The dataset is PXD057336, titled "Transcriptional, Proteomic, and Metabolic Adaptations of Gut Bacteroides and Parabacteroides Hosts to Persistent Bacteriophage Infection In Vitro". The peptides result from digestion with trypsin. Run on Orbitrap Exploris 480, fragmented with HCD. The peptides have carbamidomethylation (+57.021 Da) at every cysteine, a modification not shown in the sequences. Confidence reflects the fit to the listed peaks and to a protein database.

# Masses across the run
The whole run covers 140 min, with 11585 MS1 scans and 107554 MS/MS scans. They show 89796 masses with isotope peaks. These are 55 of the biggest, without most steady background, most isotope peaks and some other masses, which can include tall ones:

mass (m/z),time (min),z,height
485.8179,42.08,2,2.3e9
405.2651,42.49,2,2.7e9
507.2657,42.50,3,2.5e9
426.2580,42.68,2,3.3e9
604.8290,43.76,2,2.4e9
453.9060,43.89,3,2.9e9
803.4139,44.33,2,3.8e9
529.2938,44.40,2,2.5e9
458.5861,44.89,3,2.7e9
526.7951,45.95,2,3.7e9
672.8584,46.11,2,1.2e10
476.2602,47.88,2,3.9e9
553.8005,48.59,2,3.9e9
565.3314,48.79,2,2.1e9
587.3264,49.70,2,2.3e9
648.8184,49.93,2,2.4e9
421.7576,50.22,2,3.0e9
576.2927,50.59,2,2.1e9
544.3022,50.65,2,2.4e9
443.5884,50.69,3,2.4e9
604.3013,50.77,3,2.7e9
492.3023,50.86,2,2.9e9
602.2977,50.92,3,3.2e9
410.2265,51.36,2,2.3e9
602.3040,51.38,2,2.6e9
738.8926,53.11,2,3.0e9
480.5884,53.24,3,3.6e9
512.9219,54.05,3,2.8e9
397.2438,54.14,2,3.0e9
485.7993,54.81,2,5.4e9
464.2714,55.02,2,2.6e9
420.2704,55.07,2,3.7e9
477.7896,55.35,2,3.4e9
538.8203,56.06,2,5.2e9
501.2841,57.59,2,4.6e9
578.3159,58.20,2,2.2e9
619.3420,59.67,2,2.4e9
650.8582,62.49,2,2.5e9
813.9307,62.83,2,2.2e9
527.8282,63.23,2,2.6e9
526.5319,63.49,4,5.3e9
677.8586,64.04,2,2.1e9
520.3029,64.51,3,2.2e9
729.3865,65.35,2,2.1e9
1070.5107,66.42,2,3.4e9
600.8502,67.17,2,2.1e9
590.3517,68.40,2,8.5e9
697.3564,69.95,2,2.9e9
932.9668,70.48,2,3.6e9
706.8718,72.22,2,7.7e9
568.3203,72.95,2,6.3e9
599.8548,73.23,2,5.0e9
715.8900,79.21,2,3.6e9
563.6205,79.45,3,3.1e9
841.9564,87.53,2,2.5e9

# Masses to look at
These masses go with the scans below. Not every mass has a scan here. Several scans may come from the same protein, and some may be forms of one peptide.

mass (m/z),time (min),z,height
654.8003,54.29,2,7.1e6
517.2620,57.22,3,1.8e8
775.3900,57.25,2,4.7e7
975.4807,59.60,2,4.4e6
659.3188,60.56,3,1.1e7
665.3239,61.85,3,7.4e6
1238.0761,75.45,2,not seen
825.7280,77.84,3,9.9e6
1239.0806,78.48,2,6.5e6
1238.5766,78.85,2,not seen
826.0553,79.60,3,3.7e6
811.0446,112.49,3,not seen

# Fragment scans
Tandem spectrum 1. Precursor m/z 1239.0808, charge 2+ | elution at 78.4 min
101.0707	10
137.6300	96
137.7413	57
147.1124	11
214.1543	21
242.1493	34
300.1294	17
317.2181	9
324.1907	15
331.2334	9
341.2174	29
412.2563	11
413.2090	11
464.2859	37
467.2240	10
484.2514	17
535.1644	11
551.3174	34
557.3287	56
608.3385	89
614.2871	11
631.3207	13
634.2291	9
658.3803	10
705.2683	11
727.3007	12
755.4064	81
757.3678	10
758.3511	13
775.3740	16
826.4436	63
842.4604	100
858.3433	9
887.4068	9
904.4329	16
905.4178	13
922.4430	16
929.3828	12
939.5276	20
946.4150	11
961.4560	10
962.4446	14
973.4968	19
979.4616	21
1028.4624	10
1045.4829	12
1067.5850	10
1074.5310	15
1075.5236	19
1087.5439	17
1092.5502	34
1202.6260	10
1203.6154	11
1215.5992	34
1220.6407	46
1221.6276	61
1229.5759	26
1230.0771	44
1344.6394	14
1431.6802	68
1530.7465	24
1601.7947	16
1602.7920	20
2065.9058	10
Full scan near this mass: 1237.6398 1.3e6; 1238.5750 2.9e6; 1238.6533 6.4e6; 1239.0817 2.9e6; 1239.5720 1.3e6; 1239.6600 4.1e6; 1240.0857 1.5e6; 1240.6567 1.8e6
Candidates, best first:
1. QLVAN[Deamidated]GCMAVSEGANMPSTPEAIK as its M+1 isotope, 90%
Source protein: Glutamate dehydrogenase (DWX27_17635, A0A3E4IKB4, Bacteroides intestinalis)
Peak labels: 842.4604 -> y8; 1431.6802 -> y14; 557.3287 -> y5; 1230.0771 -> p-NH3²⁺; 1215.5992 -> y12; 242.1493 -> b2; 341.2174 -> b3; 1229.5759 -> p-H2O²⁺; 1530.7465 -> y15; 214.1543 -> a2; 1602.7920 -> y16 M+1; 973.4968 -> y9; 1087.5439 -> y10; 1601.7947 -> y16; 324.1907 -> b3-NH3; 1344.6394 -> y13; 1045.4829 -> b10; 727.3007 -> b7-NH3; 929.3828 -> b9-NH3; 147.1124 -> y1; 946.4150 -> b9; 412.2563 -> b4; 101.0707 -> a1; 658.3803 -> y6; 757.3678 -> y15-NH3²⁺; 1028.4624 -> b10-NH3; 858.3433 -> b8-NH3; 331.2334 -> y3

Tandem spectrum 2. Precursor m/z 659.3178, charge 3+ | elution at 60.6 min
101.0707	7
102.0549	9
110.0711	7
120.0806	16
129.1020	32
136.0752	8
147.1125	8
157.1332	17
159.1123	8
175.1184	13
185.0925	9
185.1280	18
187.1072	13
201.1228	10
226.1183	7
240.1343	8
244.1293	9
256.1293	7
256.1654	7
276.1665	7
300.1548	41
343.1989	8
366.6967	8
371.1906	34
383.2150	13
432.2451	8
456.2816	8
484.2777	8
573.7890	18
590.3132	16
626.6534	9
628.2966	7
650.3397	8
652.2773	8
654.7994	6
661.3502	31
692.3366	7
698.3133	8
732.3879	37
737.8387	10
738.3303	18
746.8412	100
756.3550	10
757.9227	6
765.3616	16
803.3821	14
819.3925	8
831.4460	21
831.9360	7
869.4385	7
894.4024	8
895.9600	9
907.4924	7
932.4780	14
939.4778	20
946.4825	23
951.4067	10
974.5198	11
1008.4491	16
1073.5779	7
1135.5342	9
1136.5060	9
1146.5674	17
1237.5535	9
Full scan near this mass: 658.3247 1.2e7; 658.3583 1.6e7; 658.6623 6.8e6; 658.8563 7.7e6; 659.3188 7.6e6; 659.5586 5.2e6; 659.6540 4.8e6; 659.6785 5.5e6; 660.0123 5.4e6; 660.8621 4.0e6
Candidates, best first:
1. ADIALPSATQNELN[Ammonia-loss]GDHAR, 70%
Source protein: Glutamate dehydrogenase (DWX27_17635, A0A3E4IKB4, Bacteroides intestinalis), if the peptide is right
Peak labels: 746.8412 -> y14²⁺; 300.1548 -> b3; 371.1906 -> b4; 738.3303 -> y14-NH3²⁺; 765.3616 -> y7; 1008.4491 -> y9; 803.3821 -> y15²⁺; 175.1184 -> y1; 383.2150 -> y3; 737.8387 -> y14-H2O²⁺; 1136.5060 -> y10; 1237.5535 -> y11; 102.0549 -> imm(E); 698.3133 -> y13²⁺; 456.2816 -> a5; 652.2773 -> y6; 484.2777 -> b5; 894.4024 -> y8; 343.1989 -> a4; 101.0707 -> imm(Q); 256.1293 -> internal-PSA; 110.0711 -> imm(H); 654.7994 -> y12²⁺

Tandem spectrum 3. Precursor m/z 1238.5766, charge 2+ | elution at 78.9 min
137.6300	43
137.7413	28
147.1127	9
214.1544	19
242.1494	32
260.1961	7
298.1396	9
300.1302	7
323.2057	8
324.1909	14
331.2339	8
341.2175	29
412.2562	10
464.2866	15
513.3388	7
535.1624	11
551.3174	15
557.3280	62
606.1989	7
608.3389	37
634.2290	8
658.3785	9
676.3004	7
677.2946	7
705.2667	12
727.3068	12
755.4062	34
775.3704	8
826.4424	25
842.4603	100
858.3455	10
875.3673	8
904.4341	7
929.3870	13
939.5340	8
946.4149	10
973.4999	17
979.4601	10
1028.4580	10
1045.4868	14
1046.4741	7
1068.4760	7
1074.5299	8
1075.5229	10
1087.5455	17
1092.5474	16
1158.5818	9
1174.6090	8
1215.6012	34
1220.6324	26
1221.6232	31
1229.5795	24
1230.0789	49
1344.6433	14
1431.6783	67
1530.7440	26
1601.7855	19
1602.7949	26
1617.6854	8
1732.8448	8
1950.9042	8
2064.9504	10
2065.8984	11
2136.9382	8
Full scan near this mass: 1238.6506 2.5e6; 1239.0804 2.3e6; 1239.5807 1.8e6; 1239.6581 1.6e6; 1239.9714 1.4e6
Candidates, best first:
1. QLVAN[Deamidated]GCMAVSEGANMPSTPEAIK, 98%
Source protein: Glutamate dehydrogenase (DWX27_17635, A0A3E4IKB4, Bacteroides intestinalis)
Peak labels: 842.4603 -> y8; 1431.6783 -> y14; 557.3280 -> y5; 1230.0789 -> p-NH3²⁺; 1215.6012 -> y12; 242.1494 -> b2; 341.2175 -> b3; 1530.7440 -> y15; 1602.7949 -> y16 M+1; 1229.5795 -> p-H2O²⁺; 1601.7855 -> y16; 214.1544 -> a2; 1087.5455 -> y10; 973.4999 -> y9; 324.1909 -> b3-NH3; 1045.4868 -> b10; 1344.6433 -> y13; 929.3870 -> b9-NH3; 727.3068 -> b7-NH3; 946.4149 -> b9; 412.2562 -> b4; 1028.4580 -> b10-NH3; 858.3455 -> b8-NH3; 147.1127 -> y1; 658.3785 -> y6; 1158.5818 -> y11; 298.1396 -> internal-PEA; 875.3673 -> b8; 1617.6854 -> b16-NH3; 331.2339 -> y3; 323.2057 -> b3-H2O; 1068.4760 -> y21²⁺; 260.1961 -> y2

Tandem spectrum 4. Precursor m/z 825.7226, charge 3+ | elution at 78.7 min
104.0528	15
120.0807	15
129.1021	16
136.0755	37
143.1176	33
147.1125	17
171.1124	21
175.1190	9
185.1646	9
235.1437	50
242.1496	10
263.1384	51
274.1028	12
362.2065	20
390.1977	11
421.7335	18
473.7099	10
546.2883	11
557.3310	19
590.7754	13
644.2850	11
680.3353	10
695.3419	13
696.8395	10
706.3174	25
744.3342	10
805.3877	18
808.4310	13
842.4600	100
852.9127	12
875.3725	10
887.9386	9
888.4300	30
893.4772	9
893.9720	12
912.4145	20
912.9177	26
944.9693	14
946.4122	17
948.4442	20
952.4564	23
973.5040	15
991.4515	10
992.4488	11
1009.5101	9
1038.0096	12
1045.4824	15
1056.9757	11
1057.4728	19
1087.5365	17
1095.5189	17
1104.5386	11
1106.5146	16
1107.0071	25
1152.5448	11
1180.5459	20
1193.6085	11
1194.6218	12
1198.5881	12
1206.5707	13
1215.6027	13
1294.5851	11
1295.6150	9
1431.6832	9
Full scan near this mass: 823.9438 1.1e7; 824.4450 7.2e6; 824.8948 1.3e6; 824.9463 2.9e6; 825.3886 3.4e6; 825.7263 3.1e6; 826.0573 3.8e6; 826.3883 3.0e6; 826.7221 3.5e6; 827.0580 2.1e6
Relative to scan 3, the neutral mass is about 0.99 Da lighter. The peaks in common include scan 3's b2, y1, y5, y8, y9, y10, y12 and y14.
Candidates, best first:
1. QLVANGCMAVSEGANMPSTPEAIK, 90%
Source protein: Glutamate dehydrogenase (DWX27_17635, A0A3E4IKB4, Bacteroides intestinalis)
Peak labels: 842.4600 -> y8; 557.3310 -> y5; 421.7335 -> y8²⁺; 147.1125 -> y1; 1087.5365 -> y10; 129.1021 -> y1-H2O; 973.5040 -> y9; 104.0528 -> imm(M); 1215.6027 -> y12; 274.1028 -> internal-SEG; 242.1496 -> b2; 1431.6832 -> y14
Likely also present: YVVMSAPSKDDTPMFVCGVNEK, charge 3, m/z 825.38; its peaks: 263.1384 -> b2; 362.2065 -> b3; 390.1977 -> y3; 546.2883 -> y5; 706.3174 -> y6; 805.3877 -> y7; 952.4564 -> y8; 1180.5459 -> y10

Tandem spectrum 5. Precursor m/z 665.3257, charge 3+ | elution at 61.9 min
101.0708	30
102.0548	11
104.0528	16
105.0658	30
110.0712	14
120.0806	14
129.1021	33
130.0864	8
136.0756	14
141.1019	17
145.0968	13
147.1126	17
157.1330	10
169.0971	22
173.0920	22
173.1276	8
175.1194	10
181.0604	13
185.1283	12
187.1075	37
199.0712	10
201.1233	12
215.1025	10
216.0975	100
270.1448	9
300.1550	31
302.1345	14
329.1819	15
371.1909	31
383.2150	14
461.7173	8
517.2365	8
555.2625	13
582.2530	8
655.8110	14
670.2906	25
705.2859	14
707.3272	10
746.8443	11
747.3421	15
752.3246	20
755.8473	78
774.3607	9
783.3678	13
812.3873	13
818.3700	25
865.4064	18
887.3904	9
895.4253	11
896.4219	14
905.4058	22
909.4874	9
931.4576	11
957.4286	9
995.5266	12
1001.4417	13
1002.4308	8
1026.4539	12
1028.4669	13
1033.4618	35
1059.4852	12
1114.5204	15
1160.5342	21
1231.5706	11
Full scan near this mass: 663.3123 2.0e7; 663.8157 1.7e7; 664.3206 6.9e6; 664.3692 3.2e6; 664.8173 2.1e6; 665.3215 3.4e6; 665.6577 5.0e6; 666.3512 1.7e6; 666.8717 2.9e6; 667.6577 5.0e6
Candidates, best first:
1. ADIALPSATQNELN[Deamidated]GDHAR, 98%
Source protein: Glutamate dehydrogenase (DWX27_17635, A0A3E4IKB4, Bacteroides intestinalis)
Peak labels: 755.8473 -> y14²⁺; 300.1550 -> b3; 371.1909 -> b4; 101.0708 -> imm(Q); 670.2906 -> y6; 747.3421 -> y14-NH3²⁺; 110.0712 -> imm(H); 383.2150 -> y3; 555.2625 -> y5; 812.3873 -> y15²⁺; 783.3678 -> y7; 1026.4539 -> y9; 102.0548 -> imm(E); 746.8443 -> y14-H2O²⁺; 707.3272 -> y13²⁺; 175.1194 -> y1

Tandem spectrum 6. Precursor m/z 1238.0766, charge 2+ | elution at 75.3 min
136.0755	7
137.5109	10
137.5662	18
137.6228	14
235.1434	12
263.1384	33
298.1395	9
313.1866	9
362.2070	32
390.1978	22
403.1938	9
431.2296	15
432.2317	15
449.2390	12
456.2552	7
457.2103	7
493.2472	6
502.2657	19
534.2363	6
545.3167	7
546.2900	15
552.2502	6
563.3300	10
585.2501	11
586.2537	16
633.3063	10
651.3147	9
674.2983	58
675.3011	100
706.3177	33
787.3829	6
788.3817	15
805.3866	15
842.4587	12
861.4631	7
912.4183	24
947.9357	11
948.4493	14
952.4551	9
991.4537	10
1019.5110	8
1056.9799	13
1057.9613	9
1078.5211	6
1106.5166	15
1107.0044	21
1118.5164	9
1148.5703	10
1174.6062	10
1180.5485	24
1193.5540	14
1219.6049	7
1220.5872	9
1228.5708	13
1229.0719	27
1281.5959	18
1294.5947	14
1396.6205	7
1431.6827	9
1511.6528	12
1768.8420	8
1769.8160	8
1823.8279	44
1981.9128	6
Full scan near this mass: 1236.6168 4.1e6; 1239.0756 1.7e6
Candidates, best first:
1. YVVMSAPSKDDTPMFVCGVNEK as its M+1 isotope, 90%
Source protein: Glyceraldehyde-3-phosphate dehydrogenase (gap, A0A415N8F4, Bacteroides intestinalis)
Peak labels: 1823.8279 -> y16; 706.3177 -> y6; 263.1384 -> b2; 362.2070 -> b3; 1229.0719 -> p-H2O²⁺ M+1; 912.4183 -> y16²⁺; 1180.5485 -> y10; 390.1978 -> y3; 1281.5959 -> y11; 1106.5166 -> y20²⁺; 546.2900 -> y5; 788.3817 -> y7-H2O M+1; 805.3866 -> y7; 1193.5540 -> b11; 1294.5947 -> b12; 1056.9799 -> y19²⁺; 1228.5708 -> p-H2O²⁺; 235.1434 -> a2; 1511.6528 -> y13; 947.9357 -> y17²⁺; 991.4537 -> y18²⁺; 633.3063 -> b6-H2O; 313.1866 -> internal-PSK; 952.4551 -> y8; 651.3147 -> b6; 1768.8420 -> b16; 136.0755 -> imm(Y); 1396.6205 -> y12; 493.2472 -> b4; 1078.5211 -> b10; 787.3829 -> y7-H2O; 1981.9128 -> y18

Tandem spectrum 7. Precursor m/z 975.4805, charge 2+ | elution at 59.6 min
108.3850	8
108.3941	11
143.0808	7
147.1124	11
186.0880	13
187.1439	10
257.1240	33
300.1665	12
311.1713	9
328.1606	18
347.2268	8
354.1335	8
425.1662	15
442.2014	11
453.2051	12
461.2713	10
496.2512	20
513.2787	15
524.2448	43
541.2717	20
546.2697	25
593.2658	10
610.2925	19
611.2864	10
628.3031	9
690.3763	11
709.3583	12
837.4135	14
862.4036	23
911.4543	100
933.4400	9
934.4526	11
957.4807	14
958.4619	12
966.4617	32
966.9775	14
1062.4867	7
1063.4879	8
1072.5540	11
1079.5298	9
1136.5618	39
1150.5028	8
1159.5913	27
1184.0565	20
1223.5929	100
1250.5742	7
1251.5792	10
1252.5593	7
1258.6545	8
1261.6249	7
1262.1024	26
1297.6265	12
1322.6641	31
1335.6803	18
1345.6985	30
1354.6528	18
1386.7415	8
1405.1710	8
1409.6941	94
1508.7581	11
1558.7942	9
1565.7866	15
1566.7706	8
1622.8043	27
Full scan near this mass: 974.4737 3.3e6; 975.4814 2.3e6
Candidates, best first:
1. AANAGGVSVSGLEM[Oxidation]TQNSIK, 99%
Source protein: Glutamate dehydrogenase (DWX27_17635, A0A3E4IKB4, Bacteroides intestinalis)
Peak labels: 1223.5929 -> y11; 1409.6941 -> y13; 524.2448 -> b7-NH3; 1136.5618 -> y10; 257.1240 -> b3; 966.4617 -> y8; 1322.6641 -> y12; 1345.6985 -> y13-CH4SO; 1159.5913 -> y11-CH4SO; 1622.8043 -> y16; 541.2717 -> b7; 610.2925 -> b8-H2O; 328.1606 -> b4; 513.2787 -> a7; 1565.7866 -> y15; 966.9775 -> p-NH3²⁺; 837.4135 -> y7; 186.0880 -> internal-AN; 300.1665 -> a4; 709.3583 -> b9-H2O; 690.3763 -> y6; 442.2014 -> b6; 1508.7581 -> y14; 147.1124 -> y1; 1072.5540 -> y10-CH4SO; 461.2713 -> y4; 1079.5298 -> y9; 1558.7942 -> y16-CH4SO; 628.3031 -> b8; 1258.6545 -> y12-CH4SO; 347.2268 -> y3; 143.0808 -> b2

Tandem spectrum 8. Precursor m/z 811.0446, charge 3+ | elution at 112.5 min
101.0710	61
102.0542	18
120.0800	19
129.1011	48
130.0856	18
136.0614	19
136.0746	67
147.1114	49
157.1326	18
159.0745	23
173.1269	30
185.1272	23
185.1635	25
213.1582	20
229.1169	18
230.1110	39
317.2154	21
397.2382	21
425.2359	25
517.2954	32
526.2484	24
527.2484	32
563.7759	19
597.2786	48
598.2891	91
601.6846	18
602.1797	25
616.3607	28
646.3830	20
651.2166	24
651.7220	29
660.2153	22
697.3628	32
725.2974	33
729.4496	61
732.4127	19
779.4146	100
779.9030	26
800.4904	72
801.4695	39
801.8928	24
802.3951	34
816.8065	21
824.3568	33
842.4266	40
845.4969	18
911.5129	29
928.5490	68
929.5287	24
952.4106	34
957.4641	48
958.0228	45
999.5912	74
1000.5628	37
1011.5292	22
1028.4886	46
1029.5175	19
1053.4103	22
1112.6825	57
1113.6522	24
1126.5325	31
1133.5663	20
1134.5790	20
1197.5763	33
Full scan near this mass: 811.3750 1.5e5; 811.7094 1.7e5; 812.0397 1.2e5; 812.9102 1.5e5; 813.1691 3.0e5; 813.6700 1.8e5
Candidates, best first:
1. NIHEACVQYGTEADGYVNYVK as its M+1 isotope, 90%
Source protein: Glutamate dehydrogenase (DWX27_17635, A0A3E4IKB4, Bacteroides intestinalis)
Peak labels: 136.0746 -> imm(Y); 101.0710 -> imm(Q); 147.1114 -> y1; 129.1011 -> y1-H2O; 957.4641 -> y8; 1028.4886 -> y9; 842.4266 -> y7; 952.4106 -> b8; 725.2974 -> b6; 824.3568 -> b7; 130.0856 -> y1-NH3; 102.0542 -> imm(E)

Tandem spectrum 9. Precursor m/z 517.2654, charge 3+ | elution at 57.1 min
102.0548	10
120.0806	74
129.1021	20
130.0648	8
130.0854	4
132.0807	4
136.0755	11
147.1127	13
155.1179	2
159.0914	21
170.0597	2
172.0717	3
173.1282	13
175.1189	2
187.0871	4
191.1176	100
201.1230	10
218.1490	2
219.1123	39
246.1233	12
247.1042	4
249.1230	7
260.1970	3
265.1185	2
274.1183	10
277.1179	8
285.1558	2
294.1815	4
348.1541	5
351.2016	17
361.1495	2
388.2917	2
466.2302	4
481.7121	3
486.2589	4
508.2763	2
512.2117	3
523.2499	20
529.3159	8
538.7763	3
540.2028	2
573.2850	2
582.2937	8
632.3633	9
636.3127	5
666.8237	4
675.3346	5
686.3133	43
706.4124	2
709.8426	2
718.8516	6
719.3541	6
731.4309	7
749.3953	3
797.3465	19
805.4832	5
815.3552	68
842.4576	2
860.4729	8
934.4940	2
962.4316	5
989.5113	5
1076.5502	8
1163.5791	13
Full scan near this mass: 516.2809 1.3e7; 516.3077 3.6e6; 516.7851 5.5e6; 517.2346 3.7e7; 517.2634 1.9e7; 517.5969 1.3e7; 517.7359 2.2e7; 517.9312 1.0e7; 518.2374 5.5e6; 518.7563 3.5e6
Candidates, best first:
1. LSWSSEEVDEKLK, 99%
Source protein: Glutamate dehydrogenase (DWX27_17635, A0A3E4IKB4, Bacteroides intestinalis)
Peak labels: 159.0914 -> imm(W); 129.1021 -> y1-H2O; 1163.5791 -> y10; 147.1127 -> y1; 173.1282 -> a2; 102.0548 -> imm(E); 201.1230 -> b2; 632.3633 -> y5; 1076.5502 -> y9; 582.2937 -> y10²⁺; 860.4729 -> y7; 731.4309 -> y6; 719.3541 -> y12²⁺ M+1; 718.8516 -> y12²⁺; 675.3346 -> y11²⁺; 989.5113 -> y8; 666.8237 -> y11-NH3²⁺; 130.0854 -> y1-NH3; 486.2589 -> y8-H2O²⁺; 538.7763 -> y9²⁺; 260.1970 -> y2; 573.2850 -> y10-H2O²⁺; 388.2917 -> y3; 709.8426 -> y12-H2O²⁺; 361.1495 -> internal-SWS; 842.4576 -> y7-H2O
Likely also present: AFEYGDGFK, charge 2, m/z 517.23; its peaks: 219.1123 -> b2; 294.1815 -> y2; 348.1541 -> b3; 351.2016 -> y3; 466.2302 -> y4; 523.2499 -> y5; 686.3133 -> y6; 815.3552 -> y7; 962.4316 -> y8

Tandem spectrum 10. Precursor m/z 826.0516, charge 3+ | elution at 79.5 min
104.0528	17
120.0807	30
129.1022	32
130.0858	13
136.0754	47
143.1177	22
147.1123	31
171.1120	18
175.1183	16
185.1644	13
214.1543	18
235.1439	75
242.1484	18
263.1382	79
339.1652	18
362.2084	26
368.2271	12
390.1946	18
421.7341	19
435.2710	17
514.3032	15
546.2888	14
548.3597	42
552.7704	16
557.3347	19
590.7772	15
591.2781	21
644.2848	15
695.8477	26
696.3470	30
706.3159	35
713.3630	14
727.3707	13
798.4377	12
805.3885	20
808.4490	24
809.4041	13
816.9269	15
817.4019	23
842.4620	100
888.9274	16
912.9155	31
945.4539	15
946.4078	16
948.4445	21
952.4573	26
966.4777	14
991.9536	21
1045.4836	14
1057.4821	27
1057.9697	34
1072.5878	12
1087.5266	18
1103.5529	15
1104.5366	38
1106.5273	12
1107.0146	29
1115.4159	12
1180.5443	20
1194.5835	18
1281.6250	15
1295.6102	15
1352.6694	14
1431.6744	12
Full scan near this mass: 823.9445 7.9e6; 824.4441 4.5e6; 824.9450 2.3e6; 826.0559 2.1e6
The same neutral mass as scan 3, in a different charge state. Shared peaks include that scan's b2, b9, b10, y1, y5, y8, y10 and y14.
Candidates, best first:
1. QLVAN[Deamidated]GCMAVSEGANMPSTPEAIK, 70%
Source protein: Glutamate dehydrogenase (DWX27_17635, A0A3E4IKB4, Bacteroides intestinalis), if the peptide is right
Peak labels: 842.4620 -> y8; 129.1022 -> y1-H2O; 147.1123 -> y1; 421.7341 -> y8²⁺; 557.3347 -> y5; 214.1543 -> a2; 242.1484 -> b2; 1087.5266 -> y10; 104.0528 -> imm(M); 946.4078 -> b9; 1045.4836 -> b10; 130.0858 -> y1-NH3; 1431.6744 -> y14

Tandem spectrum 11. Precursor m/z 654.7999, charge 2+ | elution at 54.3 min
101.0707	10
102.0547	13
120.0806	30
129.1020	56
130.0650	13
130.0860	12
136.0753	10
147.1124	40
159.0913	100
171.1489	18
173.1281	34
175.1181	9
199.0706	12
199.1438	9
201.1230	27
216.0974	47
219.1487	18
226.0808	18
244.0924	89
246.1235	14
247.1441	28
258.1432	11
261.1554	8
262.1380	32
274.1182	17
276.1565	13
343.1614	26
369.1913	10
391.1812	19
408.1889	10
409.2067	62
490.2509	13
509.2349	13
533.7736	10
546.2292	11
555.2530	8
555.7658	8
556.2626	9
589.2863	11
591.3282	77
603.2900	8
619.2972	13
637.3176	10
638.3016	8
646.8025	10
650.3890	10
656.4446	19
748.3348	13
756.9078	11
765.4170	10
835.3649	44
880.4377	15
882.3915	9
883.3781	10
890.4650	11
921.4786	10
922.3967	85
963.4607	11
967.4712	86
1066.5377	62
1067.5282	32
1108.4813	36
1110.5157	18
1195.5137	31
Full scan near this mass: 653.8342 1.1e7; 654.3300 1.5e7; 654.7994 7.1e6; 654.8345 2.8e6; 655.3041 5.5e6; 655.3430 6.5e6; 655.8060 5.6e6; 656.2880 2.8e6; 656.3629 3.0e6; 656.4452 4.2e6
Relative to scan 9, the neutral mass is about 241.19 Da lighter. Shared peaks include scan 9's b2 and y1. Shifted by that mass: scan 9's y5 to 391.1812 (y3 here), y6 to 490.2509 (y4 here), y7 to 619.2972 (y5 here), y8 to 748.3348 (y6 here), y9 to 835.3649 (y7 here).
Candidates, best first:
1. LSWSSEEVDEK, 99%
Source protein: Glutamate dehydrogenase (DWX27_17635, A0A3E4IKB4, Bacteroides intestinalis)
Peak labels: 159.0913 -> imm(W); 922.3967 -> y8; 129.1020 -> y1-H2O; 835.3649 -> y7; 147.1124 -> y1; 1108.4813 -> y9; 173.1281 -> a2; 1195.5137 -> y10; 201.1230 -> b2; 391.1812 -> y3; 619.2972 -> y5; 748.3348 -> y6; 276.1565 -> y2; 102.0547 -> imm(E); 490.2509 -> y4; 130.0860 -> y1-NH3; 258.1432 -> y2-H2O; 546.2292 -> y9-NH3²⁺; 369.1913 -> b3-H2O

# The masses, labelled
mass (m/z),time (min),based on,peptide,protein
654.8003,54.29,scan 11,LSWSSEEVDEK,Glutamate dehydrogenase (A0A3E4IKB4)
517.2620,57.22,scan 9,LSWSSEEVDEKLK,Glutamate dehydrogenase (A0A3E4IKB4)
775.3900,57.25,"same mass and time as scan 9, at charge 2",LSWSSEEVDEKLK,Glutamate dehydrogenase (A0A3E4IKB4)
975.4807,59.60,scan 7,AANAGGVSVSGLEM[Oxidation]TQNSIK,Glutamate dehydrogenase (A0A3E4IKB4)
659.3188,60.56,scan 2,ADIALPSATQNELN[Ammonia-loss]GDHAR (uncertain),"Glutamate dehydrogenase (A0A3E4IKB4), if the peptide is right"
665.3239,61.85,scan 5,ADIALPSATQNELN[Deamidated]GDHAR,Glutamate dehydrogenase (A0A3E4IKB4)
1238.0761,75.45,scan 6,YVVMSAPSKDDTPMFVCGVNEK as its M+1 isotope,gap
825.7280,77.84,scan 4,QLVANGCMAVSEGANMPSTPEAIK,Glutamate dehydrogenase (A0A3E4IKB4)
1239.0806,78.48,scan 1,QLVAN[Deamidated]GCMAVSEGANMPSTPEAIK as its M+1 isotope,Glutamate dehydrogenase (A0A3E4IKB4)
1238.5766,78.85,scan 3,QLVAN[Deamidated]GCMAVSEGANMPSTPEAIK,Glutamate dehydrogenase (A0A3E4IKB4)
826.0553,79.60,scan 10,QLVAN[Deamidated]GCMAVSEGANMPSTPEAIK (uncertain),"Glutamate dehydrogenase (A0A3E4IKB4), if the peptide is right"
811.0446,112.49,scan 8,NIHEACVQYGTEADGYVNYVK as its M+1 isotope,Glutamate dehydrogenase (A0A3E4IKB4)

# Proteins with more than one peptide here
- Scans 1, 3, 4, 5, 7, 8, 9 and 11: 6 peptides of Glutamate dehydrogenase (DWX27_17635, A0A3E4IKB4, Bacteroides intestinalis). These scans cover residues 312-354, 368-400 and 405-425 of its 445 residues. Scans 2 and 10 may belong here too.